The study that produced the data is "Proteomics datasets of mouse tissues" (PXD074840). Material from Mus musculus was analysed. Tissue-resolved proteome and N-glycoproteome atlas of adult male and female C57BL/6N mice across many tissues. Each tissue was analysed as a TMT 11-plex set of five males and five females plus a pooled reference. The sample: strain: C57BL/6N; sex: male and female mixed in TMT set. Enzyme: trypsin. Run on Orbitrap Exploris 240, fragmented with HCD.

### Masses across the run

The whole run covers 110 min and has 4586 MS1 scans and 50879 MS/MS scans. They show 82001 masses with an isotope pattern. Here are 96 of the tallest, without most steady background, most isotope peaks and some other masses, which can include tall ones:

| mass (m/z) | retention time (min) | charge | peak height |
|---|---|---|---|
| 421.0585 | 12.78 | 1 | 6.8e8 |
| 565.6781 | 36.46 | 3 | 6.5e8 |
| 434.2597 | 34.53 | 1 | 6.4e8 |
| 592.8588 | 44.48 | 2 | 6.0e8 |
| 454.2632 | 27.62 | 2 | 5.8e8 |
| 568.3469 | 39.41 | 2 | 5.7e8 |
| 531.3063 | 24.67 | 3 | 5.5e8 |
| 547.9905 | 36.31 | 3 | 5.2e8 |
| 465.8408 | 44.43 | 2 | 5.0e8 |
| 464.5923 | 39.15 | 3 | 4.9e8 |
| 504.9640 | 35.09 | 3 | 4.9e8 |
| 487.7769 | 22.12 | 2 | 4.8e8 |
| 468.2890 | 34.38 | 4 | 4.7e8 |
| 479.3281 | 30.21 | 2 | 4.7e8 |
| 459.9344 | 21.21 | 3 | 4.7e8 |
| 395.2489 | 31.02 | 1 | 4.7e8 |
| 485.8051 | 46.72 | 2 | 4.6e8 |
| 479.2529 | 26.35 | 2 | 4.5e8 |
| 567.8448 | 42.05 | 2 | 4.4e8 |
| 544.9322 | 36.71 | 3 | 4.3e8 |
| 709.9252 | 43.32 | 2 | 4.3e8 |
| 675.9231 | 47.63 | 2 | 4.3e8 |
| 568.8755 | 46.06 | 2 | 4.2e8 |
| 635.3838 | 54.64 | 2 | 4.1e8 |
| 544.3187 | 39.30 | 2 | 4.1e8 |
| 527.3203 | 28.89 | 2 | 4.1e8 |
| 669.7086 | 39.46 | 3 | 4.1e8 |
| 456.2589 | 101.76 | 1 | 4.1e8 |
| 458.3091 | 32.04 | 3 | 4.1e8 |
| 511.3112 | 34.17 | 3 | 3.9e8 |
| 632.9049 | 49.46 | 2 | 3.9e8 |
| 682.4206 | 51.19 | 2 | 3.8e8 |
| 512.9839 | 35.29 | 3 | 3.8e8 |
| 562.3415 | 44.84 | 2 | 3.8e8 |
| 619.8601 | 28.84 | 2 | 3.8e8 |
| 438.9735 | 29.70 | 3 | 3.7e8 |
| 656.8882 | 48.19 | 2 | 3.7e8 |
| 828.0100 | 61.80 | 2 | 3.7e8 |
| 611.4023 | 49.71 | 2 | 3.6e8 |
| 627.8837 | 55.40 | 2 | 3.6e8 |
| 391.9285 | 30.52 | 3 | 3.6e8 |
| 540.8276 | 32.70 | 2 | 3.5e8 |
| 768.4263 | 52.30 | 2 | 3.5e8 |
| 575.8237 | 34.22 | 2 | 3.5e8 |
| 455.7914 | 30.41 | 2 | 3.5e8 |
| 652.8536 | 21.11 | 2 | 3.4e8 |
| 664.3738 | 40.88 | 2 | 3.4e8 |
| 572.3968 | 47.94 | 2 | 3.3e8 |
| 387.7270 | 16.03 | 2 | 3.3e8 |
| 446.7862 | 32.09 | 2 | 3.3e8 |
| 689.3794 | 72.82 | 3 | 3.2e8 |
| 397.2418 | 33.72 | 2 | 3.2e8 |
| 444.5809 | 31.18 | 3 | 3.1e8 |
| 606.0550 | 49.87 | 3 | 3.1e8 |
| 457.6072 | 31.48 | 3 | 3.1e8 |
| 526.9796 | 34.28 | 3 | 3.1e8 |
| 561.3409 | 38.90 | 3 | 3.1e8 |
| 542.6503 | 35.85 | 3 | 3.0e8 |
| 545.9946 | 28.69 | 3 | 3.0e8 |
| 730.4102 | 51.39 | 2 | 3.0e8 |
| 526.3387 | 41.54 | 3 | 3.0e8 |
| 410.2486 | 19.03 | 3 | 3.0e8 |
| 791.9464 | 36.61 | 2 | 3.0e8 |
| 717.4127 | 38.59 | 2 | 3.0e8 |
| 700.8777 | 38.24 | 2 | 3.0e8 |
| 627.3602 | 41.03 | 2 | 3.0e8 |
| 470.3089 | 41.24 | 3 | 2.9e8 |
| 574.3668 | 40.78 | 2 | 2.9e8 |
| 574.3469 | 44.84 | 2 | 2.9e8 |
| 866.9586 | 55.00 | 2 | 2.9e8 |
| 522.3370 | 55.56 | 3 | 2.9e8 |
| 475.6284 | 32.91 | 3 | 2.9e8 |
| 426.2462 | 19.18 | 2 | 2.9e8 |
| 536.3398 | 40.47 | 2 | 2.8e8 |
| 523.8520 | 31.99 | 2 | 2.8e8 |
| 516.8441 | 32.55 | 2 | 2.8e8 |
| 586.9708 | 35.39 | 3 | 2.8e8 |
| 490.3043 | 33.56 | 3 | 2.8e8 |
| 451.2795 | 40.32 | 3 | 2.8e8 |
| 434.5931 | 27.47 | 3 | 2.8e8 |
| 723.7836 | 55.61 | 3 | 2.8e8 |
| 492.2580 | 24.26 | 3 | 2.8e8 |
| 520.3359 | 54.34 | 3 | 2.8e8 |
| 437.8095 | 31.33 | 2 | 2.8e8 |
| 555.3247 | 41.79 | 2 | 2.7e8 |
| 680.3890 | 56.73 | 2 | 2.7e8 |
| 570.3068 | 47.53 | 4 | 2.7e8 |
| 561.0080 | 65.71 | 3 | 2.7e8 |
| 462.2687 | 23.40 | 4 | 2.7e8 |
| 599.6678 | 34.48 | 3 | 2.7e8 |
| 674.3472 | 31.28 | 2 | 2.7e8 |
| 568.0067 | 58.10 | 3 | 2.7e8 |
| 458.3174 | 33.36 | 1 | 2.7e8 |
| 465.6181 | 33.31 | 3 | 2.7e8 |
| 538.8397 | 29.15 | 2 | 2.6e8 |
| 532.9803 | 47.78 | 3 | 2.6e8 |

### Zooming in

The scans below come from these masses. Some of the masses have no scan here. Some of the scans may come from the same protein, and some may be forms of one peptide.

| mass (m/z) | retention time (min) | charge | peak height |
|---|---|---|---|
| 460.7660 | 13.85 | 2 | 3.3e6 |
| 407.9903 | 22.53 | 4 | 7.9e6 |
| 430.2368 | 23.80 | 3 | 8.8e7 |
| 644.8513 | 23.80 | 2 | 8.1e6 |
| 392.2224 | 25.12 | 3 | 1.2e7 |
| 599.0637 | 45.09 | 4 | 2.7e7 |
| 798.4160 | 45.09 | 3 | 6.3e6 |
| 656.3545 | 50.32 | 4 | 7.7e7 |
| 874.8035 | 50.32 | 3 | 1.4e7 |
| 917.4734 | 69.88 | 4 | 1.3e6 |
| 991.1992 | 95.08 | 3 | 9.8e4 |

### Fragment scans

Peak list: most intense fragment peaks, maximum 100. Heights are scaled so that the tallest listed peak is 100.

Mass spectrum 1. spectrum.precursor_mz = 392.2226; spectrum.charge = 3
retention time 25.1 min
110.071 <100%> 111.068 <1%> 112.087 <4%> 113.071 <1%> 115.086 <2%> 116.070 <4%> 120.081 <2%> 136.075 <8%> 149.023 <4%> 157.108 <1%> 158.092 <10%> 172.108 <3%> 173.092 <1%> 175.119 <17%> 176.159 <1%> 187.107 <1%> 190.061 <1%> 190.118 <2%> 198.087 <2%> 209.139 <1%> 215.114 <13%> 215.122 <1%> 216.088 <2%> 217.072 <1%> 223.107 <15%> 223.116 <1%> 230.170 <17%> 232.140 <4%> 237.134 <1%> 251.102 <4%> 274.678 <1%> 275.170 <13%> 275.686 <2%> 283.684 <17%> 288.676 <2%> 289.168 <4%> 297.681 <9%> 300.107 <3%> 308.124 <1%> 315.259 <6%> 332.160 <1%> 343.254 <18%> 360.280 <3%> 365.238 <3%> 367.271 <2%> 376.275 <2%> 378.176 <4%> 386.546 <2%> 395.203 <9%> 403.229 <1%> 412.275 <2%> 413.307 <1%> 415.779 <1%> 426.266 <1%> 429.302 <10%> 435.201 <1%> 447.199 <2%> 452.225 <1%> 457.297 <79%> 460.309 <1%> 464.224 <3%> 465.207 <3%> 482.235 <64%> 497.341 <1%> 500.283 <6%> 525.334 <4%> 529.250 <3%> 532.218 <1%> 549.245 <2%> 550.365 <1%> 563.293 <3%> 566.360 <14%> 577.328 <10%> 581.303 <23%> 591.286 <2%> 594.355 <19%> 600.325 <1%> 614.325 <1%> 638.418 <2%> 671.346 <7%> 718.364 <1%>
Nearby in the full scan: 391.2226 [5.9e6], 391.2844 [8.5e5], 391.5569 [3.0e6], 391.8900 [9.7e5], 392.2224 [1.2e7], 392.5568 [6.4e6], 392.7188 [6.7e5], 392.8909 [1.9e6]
Proposed sequence: [+229.1629]-LNHVSYGR (firm)
Protein: Glutamate dehydrogenase 1, mitochondrial (Glud1, P26443)
Ion assignments: immonium H (110.071), immonium R-NH3 (112.087), immonium Y (136.075), y1-H2O+ (157.108), y1-NH3+ (158.092), y1+ (175.119), internal VS (187.107), internal HV-CO (209.139), y2-NH3+ (215.114), internal SY-CO (223.107), cleaved tag (230.170), y2+ (232.140), internal HV (237.134), internal SY (251.102), b3-H2O++ (288.676), b3-NH3++ (289.168), b3++ (297.681), internal SYG (308.124), a1+ (315.259), b1+ (343.254), y3-NH3+ (378.176), precursor-NH3+++ (386.546), y3+ (395.203), a2+ (429.302), b2+ (457.297), y4-H2O+ (464.224), y4-NH3+ (465.207), y4+ (482.235), y5-H2O+ (563.293), a3+ (566.360), b3-NH3+ (577.328), y5+ (581.303), b3+ (594.355), y6+ (718.364)

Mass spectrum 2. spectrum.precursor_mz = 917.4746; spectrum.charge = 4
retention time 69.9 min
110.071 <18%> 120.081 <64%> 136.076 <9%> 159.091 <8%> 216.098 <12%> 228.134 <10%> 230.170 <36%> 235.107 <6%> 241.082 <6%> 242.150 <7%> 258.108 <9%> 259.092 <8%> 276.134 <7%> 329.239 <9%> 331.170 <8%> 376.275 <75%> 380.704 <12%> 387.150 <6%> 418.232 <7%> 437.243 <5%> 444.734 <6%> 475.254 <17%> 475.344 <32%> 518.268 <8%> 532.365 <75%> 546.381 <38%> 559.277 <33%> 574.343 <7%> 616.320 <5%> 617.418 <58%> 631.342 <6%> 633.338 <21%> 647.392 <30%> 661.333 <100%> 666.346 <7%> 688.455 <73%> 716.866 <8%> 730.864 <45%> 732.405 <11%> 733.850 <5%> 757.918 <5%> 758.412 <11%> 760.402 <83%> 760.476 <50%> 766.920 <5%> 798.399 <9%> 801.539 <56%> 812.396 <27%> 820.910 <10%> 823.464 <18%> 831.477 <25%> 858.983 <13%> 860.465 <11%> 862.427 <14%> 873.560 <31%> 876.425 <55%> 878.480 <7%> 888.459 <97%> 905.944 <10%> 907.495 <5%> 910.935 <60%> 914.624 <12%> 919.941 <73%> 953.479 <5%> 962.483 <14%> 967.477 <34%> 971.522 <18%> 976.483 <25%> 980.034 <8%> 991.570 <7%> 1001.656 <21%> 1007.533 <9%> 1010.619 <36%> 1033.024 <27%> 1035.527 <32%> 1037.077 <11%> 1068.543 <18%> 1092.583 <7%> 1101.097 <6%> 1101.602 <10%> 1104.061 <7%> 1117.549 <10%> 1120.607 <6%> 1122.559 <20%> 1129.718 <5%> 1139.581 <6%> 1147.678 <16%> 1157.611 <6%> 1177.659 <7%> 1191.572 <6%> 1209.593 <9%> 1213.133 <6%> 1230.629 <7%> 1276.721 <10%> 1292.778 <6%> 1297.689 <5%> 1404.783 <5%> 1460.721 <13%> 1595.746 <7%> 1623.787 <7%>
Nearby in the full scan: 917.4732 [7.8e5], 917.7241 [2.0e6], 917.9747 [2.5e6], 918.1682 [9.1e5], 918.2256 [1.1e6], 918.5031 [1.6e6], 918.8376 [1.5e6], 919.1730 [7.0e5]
Proposed sequence: [+229.1629]-GMGWVQFSSQEELQNALQQEHHIIDGVK[+229.1629] (firm)
Protein: SRA stem-loop-interacting RNA-binding protein, mitochondrial (Slirp, Q9D8T7)
Ion assignments: immonium H (110.071), immonium F (120.081), immonium W (159.091), internal SQ (216.098), internal VQ (228.134), cleaved tag (230.170), internal FS (235.107), internal EE-H2O (241.082), internal LQ (242.150), internal QE (258.108), internal EE (259.092), internal QF (276.134), y1+ (376.275), internal QEE (387.150), b2+ (418.232), b3+ (475.254), y2+ (475.344), y3+ (532.365), y8++ (574.343), a4+ (633.338), y4+ (647.392), b4+ (661.333), a5+ (732.405), y11-H2O++ (757.918), y11-NH3++ (758.412), b5+ (760.402), y5+ (760.476), y11++ (766.920), y12++ (823.464), y13++ (858.983), a6+ (860.465), y6+ (873.560), b6+ (888.459), y14-NH3++ (907.495), y15-NH3++ (971.522), y15++ (980.034), a7+ (1007.533), y7+ (1010.619), b7+ (1035.527), y17-NH3++ (1092.583), y17++ (1101.097), y17++ M+1 (1101.602), b8+ (1122.559), y8+ (1147.678), b9-H2O+ (1191.572), b9+ (1209.593), y9+ (1276.721), y10+ (1404.783), b12+ (1595.746)
Likely also present: [+229.1629]-VWSRDEDITEYQSILAAAVK[+229.1629] (3+, m/z 918.17): y3+ (546.381), y4+ (617.418), y5+ (688.455), y6+ (801.539), y7+ (914.624), y8+ (1001.656), b7+ (1117.549), y9+ (1129.718), b8+ (1230.629), y10+ (1292.778), b10+ (1460.721), b11+ (1623.787)

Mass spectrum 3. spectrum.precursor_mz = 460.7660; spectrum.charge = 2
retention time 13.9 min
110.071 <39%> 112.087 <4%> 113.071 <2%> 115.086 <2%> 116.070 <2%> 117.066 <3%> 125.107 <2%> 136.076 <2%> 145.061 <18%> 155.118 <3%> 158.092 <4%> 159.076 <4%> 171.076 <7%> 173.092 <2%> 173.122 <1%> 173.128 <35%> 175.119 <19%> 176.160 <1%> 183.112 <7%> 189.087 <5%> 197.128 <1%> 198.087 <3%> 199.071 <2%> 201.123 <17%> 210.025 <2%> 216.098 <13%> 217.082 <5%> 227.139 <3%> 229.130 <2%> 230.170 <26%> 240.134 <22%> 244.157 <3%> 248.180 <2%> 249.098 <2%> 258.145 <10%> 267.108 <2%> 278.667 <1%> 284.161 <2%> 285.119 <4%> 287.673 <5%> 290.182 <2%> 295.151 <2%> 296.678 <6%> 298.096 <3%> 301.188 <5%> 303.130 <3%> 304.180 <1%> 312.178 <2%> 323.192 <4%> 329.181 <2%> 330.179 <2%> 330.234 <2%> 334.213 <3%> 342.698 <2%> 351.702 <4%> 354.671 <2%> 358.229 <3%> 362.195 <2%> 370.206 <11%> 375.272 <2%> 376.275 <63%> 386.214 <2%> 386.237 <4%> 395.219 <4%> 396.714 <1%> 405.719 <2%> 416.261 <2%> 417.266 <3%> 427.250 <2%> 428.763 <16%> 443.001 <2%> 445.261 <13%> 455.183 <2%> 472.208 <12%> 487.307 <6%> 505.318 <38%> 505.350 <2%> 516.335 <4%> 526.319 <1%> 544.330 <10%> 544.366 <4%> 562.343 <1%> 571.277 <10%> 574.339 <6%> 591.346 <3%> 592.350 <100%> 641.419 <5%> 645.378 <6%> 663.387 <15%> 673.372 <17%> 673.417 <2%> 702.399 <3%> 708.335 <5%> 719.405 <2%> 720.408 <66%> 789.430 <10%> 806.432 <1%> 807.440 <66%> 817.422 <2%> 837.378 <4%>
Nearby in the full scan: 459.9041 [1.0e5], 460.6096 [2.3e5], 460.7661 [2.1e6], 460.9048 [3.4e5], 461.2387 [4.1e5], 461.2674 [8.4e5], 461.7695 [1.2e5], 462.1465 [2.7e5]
Proposed sequence: ISGASEK[+229.1629] (firm)
Protein: Glutamate dehydrogenase 1, mitochondrial (Glud1, P26443)
Ion assignments: internal SG-CO (117.066), internal SG (145.061), internal AS (159.076), a2+ (173.128), b2-H2O+ (183.112), internal SE-CO (189.087), internal SGA-H2O (198.087), internal SE-H2O (199.071), b2+ (201.123), internal SGA (216.098), internal SE (217.082), cleaved tag (230.170), b3-H2O+ (240.134), b3+ (258.145), a4+ (301.188), internal SGAS (303.130), y4-H2O++ (323.192), b4+ (329.181), y5-H2O++ (351.702), y1+ (376.275), y6-H2O++ (395.219), y2-H2O+ (487.307), y2+ (505.318), y3-H2O+ (574.339), y3+ (592.350), y4-H2O+ (645.378), y4+ (663.387), y5-H2O+ (702.399), y5+ (720.408), y6-H2O+ (789.430), y6+ (807.440)

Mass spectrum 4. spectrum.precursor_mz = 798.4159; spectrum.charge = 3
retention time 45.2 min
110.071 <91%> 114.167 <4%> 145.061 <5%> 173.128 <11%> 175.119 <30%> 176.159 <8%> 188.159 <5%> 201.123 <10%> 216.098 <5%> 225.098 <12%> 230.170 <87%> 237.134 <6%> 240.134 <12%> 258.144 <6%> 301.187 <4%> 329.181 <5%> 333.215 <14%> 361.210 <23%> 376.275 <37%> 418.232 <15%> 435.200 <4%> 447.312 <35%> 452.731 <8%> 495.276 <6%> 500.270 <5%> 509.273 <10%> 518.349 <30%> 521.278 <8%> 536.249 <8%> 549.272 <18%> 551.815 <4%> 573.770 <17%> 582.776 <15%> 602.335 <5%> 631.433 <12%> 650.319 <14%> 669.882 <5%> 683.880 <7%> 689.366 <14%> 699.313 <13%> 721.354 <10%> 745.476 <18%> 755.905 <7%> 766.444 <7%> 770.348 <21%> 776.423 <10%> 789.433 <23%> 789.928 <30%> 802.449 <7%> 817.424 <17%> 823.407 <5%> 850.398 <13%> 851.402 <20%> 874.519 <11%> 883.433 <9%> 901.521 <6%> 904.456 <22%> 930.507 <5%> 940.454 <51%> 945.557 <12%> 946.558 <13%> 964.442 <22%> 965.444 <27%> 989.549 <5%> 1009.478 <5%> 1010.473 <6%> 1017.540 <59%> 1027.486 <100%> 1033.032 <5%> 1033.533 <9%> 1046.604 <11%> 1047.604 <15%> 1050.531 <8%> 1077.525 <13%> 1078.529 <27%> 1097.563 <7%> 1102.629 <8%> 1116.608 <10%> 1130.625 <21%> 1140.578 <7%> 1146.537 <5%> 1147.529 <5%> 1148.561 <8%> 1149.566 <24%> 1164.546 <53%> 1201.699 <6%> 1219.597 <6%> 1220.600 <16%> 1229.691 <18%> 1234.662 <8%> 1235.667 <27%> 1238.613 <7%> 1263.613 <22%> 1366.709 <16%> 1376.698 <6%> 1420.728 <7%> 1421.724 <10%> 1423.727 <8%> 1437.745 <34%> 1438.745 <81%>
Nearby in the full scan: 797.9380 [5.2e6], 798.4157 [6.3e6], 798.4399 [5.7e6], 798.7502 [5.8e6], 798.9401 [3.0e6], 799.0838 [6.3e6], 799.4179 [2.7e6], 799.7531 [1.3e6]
Compared with scan 3, the neutral mass is about 1472.71 Da heavier. Recurring here: scan 3's b2+, b3+ and b4+.
Proposed sequence: ISGASEK[+229.1629]DIVHSGLAYTMER (firm)
Protein: Glutamate dehydrogenase 1, mitochondrial (Glud1, P26443)
Ion assignments: immonium H (110.071), a2+ (173.128), y1+ (175.119), b2+ (201.123), internal SGA (216.098), cleaved tag (230.170), b3-H2O+ (240.134), b3+ (258.144), a4+ (301.187), b4+ (329.181), y3+ (435.200), b8-H2O++ (500.270), b8++ (509.273), y4+ (536.249), y10-H2O++ (573.770), y10++ (582.776), internal EK[+229.1629]D (602.335), b11++ (683.880), internal SEK[+229.1629]D (689.366), y5+ (699.313), b13++ (755.905), y6+ (770.348), y7+ (883.433), y8+ (940.454), a8+ (989.549), y9-H2O+ (1009.478), y9-H2O+ M+1 (1010.473), b8+ (1017.540), y9+ (1027.486), y16++ (1033.032), y16++ M+1 (1033.533), a9+ (1102.629), b9+ (1130.625), y19++ (1140.578), y10-H2O+ (1146.537), y10+ (1164.546), a10+ (1201.699), b10+ (1229.691), y11+ (1263.613), y12+ (1376.698)

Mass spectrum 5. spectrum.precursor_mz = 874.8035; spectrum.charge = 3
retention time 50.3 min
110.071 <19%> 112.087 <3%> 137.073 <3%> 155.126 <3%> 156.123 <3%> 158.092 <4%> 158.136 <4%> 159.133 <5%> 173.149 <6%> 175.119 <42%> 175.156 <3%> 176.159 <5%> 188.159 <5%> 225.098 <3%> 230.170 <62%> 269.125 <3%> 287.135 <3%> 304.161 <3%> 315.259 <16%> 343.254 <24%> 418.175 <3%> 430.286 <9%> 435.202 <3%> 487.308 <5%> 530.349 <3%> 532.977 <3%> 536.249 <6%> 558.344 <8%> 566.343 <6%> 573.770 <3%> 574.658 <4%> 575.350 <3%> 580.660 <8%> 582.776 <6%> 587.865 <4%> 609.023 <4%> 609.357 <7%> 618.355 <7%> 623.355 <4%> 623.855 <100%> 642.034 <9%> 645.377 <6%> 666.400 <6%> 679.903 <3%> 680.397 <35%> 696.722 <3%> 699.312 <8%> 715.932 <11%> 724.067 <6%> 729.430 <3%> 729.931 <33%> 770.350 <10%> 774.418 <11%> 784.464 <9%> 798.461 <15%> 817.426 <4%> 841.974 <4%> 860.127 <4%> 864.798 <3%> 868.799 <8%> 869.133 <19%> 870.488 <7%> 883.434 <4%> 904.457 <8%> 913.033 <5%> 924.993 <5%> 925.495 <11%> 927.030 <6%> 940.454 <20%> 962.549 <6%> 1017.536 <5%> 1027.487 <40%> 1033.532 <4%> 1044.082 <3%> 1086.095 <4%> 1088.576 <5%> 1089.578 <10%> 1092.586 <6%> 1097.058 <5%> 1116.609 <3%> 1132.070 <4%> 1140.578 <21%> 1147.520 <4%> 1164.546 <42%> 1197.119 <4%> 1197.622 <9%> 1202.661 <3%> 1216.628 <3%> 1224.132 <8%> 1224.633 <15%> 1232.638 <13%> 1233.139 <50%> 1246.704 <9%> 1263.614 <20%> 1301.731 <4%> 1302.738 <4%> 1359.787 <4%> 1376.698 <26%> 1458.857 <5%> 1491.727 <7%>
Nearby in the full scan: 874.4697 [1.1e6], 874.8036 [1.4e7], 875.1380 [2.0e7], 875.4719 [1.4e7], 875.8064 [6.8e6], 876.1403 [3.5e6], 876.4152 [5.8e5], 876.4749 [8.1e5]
Relative to scan 4, the neutral mass is about 229.16 Da heavier. Shared peaks include scan 4's y7+, y8+, y9+, y10+, y10++, y11+, y12+ and y19++. Moved by the same mass, divided by the ion's charge: that scan's b2+ to 430.286, b3+ to 487.308, b4+ to 558.344, b8+ to 1246.704, b8++ to 623.855.
Proposed sequence: [+229.1629]-ISGASEK[+229.1629]DIVHSGLAYTMER (firm)
Protein: Glutamate dehydrogenase 1, mitochondrial (Glud1, P26443)
Ion assignments: immonium H (110.071), immonium R-NH3 (112.087), y1-NH3+ (158.092), y1+ (175.119), internal HS (225.098), cleaved tag (230.170), y2-NH3+ (287.135), y2+ (304.161), a1+ (315.259), b1+ (343.254), y3-NH3+ (418.175), b2+ (430.286), y3+ (435.202), b3+ (487.308), a4+ (530.349), y4+ (536.249), b4+ (558.344), b7++ (566.343), y10-H2O++ (573.770), y10++ (582.776), b8++ (623.855), b5+ (645.377), b9++ (680.397), y5+ (699.312), b10++ (729.931), y6+ (770.350), b6+ (774.418), b11++ (798.461), b12++ (841.974), precursor-H2O+++ (868.799), precursor-NH3+++ (869.133), b13++ (870.488), y7+ (883.434), y14++ (924.993), y14++ M+1 (925.495), b14++ (927.030), y8+ (940.454), b15++ (962.549), y9+ (1027.487), b16++ (1044.082), b17-NH3++ (1086.095), y18++ (1097.058), y19-NH3++ (1132.070), y19++ (1140.578), y10-NH3+ (1147.520), y10+ (1164.546), b8+ (1246.704), y11+ (1263.614), b9+ (1359.787), y12+ (1376.698), b10+ (1458.857), y13+ (1491.727)

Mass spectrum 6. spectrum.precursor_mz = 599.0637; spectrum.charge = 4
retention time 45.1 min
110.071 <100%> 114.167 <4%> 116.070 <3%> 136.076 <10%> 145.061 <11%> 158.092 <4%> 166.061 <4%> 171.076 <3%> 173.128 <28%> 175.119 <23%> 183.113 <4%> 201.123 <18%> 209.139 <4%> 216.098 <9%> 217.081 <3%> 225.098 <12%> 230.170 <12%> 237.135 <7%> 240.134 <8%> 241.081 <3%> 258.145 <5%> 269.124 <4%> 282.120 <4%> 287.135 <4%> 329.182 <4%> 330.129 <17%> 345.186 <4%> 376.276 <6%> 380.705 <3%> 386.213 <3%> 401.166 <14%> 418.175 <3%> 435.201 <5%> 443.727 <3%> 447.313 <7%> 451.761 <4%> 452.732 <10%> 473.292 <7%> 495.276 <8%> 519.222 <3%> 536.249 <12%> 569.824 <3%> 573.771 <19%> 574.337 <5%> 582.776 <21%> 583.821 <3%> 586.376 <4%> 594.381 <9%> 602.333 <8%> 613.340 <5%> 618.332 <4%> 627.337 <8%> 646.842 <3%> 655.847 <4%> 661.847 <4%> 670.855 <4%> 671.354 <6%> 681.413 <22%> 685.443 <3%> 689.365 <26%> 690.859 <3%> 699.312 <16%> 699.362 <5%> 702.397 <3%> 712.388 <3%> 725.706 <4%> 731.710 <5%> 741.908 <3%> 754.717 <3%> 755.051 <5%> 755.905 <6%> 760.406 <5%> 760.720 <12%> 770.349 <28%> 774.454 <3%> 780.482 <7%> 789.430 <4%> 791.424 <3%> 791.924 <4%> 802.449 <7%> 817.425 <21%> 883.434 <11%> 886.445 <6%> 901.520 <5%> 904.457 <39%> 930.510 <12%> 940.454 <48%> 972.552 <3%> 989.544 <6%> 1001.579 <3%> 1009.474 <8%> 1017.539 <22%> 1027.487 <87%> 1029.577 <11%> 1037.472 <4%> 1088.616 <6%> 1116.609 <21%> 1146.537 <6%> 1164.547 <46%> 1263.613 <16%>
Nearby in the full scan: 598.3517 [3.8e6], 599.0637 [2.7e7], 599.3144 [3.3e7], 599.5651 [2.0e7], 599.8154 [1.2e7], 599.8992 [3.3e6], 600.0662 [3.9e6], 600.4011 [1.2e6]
Same neutral mass as scan 4, at another charge and at about the same time. The peaks in common include scan 4's y5+, y6+, y7+, y8+, y9+, y10+, y10++ and y11+.
Proposed sequence: ISGASEK[+229.1629]DIVHSGLAYTMER (firm)
Protein: Glutamate dehydrogenase 1, mitochondrial (Glud1, P26443)
Ion assignments: immonium H (110.071), immonium Y (136.076), internal SG (145.061), y1-NH3+ (158.092), a2+ (173.128), y1+ (175.119), b2-H2O+ (183.113), b2+ (201.123), internal VH-CO (209.139), internal SGA (216.098), internal SE (217.081), internal HS (225.098), cleaved tag (230.170), internal VH (237.135), b3-H2O+ (240.134), b3+ (258.145), internal HSG (282.120), y2-NH3+ (287.135), b4+ (329.182), y3-NH3+ (418.175), y3+ (435.201), b7++ (451.761), internal K[+229.1629]D (473.292), y4-NH3+ (519.222), y4+ (536.249), y10-H2O++ (573.771), internal SEK[+229.1629] (574.337), y10++ (582.776), internal K[+229.1629]DI (586.376), internal EK[+229.1629]D (602.333), internal K[+229.1629]DIV (685.443), internal SEK[+229.1629]D (689.365), y5+ (699.312), y18+++ (731.710), b13++ (755.905), y19+++ (760.720), y6+ (770.349), y7+ (883.434), y8+ (940.454), a8+ (989.544), y9-H2O+ (1009.474), b8+ (1017.539), y9+ (1027.487), y10-H2O+ (1146.537), y10+ (1164.547), y11+ (1263.613)

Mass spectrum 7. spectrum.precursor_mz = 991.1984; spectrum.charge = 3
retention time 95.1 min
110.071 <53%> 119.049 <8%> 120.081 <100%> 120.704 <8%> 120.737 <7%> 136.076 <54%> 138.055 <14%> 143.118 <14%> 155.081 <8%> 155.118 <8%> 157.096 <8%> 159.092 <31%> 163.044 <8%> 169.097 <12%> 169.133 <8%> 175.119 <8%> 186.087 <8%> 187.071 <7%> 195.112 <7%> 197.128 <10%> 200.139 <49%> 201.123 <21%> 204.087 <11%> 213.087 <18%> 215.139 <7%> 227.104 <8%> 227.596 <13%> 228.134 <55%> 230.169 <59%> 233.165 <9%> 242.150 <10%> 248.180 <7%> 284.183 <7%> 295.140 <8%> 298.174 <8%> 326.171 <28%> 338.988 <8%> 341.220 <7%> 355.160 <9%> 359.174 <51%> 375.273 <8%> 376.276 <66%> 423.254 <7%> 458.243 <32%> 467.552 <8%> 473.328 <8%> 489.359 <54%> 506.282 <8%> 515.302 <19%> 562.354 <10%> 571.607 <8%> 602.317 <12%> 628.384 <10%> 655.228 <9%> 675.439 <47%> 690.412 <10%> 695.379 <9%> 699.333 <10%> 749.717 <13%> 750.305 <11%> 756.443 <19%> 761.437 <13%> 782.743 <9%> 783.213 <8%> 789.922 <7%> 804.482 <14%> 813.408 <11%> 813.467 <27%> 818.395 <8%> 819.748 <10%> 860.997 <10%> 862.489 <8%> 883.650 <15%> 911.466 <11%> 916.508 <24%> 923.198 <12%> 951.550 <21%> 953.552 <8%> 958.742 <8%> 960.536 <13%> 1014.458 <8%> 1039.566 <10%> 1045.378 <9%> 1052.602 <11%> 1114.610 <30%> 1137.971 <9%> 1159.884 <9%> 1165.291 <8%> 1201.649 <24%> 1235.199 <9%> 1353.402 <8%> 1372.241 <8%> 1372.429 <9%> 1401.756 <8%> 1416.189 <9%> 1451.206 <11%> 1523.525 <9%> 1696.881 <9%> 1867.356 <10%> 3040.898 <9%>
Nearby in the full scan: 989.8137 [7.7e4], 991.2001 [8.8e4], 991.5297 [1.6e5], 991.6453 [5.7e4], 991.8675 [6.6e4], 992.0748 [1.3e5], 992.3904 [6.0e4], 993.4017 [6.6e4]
Proposed sequence: NIMVIPDLYLNAGGVTVSYFEWLK[+229.1629] (good)
Protein: Glutamate dehydrogenase 1, mitochondrial (Glud1, P26443)
Ion assignments: immonium F (120.081), immonium Y (136.076), immonium W (159.092), internal AGG (186.087), a2+ (200.139), b2+ (228.134), cleaved tag (230.169), internal IPD (326.171), b3+ (359.174), y1+ (376.276), b4+ (458.243), y2+ (489.359), internal PDLYL (602.317), y3+ (675.439), y4+ (804.482), y5+ (951.550), y6+ (1114.610), y7+ (1201.649), y9+ (1401.756)

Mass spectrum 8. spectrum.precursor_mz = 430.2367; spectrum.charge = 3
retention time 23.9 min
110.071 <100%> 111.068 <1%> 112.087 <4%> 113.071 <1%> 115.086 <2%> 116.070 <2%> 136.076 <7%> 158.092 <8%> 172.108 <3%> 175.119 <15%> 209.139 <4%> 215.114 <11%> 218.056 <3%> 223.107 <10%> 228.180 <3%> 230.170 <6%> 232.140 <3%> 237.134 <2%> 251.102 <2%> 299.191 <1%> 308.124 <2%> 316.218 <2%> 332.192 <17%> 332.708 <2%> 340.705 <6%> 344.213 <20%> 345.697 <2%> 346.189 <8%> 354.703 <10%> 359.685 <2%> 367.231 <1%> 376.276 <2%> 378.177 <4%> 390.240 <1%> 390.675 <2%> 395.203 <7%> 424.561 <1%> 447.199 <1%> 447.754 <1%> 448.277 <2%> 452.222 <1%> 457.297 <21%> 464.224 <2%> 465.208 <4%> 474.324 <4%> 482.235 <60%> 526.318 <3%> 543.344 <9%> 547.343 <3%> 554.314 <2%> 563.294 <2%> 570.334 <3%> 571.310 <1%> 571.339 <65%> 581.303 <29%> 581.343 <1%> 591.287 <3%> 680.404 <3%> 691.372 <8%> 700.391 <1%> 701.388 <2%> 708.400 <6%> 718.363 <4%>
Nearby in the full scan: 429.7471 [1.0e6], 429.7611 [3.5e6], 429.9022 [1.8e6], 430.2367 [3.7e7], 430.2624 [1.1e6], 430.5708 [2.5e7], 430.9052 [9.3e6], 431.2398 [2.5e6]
Against scan 1, the neutral mass is about 114.04 Da heavier. Shared peaks include scan 1's y1+, y2+, y3+, y4+, y5+ and y6+. Shifted by that mass, divided by the ion's charge: that scan's b1+ to 457.297 (b2+ here), b2+ to 571.339 (b3+ here), b3+ to 708.400 (b4+ here), b3++ to 354.703 (b4++ here).
Proposed sequence: [+229.1629]-NLNHVSYGR (firm)
Protein: Glutamate dehydrogenase 1, mitochondrial (Glud1, P26443)
Ion assignments: immonium H (110.071), immonium R-NH3 (112.087), immonium Y (136.076), y1-NH3+ (158.092), y1+ (175.119), internal HV-CO (209.139), y2-NH3+ (215.114), internal SY-CO (223.107), cleaved tag (230.170), y2+ (232.140), internal HV (237.134), internal SY (251.102), internal SYG (308.124), a1+ (316.218), b1+ (344.213), b4-H2O++ (345.697), b4-NH3++ (346.189), b4++ (354.703), y6++ (359.685), y3-NH3+ (378.177), y3+ (395.203), precursor-NH3+++ (424.561), b6++ (447.754), b2+ (457.297), y4-H2O+ (464.224), y4-NH3+ (465.208), y4+ (482.235), a3+ (543.344), b3-NH3+ (554.314), y5-H2O+ (563.294), b3+ (571.339), y5+ (581.303), a4+ (680.404), b4-NH3+ (691.372), b4+ (708.400), y6+ (718.363)

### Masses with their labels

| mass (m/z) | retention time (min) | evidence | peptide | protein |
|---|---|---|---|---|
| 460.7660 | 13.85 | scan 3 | ISGASEK[+229.1629] | Glud1 |
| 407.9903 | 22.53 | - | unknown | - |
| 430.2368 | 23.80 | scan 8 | [+229.1629]-NLNHVSYGR | Glud1 |
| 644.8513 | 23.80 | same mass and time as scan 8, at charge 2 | [+229.1629]-NLNHVSYGR | Glud1 |
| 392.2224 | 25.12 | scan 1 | [+229.1629]-LNHVSYGR | Glud1 |
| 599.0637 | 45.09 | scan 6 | ISGASEK[+229.1629]DIVHSGLAYTMER | Glud1 |
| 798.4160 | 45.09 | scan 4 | ISGASEK[+229.1629]DIVHSGLAYTMER | Glud1 |
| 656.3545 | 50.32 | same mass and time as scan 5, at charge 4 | [+229.1629]-ISGASEK[+229.1629]DIVHSGLAYTMER | Glud1 |
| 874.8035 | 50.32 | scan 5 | [+229.1629]-ISGASEK[+229.1629]DIVHSGLAYTMER | Glud1 |
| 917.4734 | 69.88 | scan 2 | [+229.1629]-GMGWVQFSSQEELQNALQQEHHIIDGVK[+229.1629] | Slirp |
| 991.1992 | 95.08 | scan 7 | NIMVIPDLYLNAGGVTVSYFEWLK[+229.1629] | Glud1 |

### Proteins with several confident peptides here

- Scans 1, 3, 4, 5, 6, 7 and 8: 5 peptides of Glutamate dehydrogenase 1, mitochondrial (Glud1, P26443). These scans cover residues 421-453 and 497-516 of its 558 residues.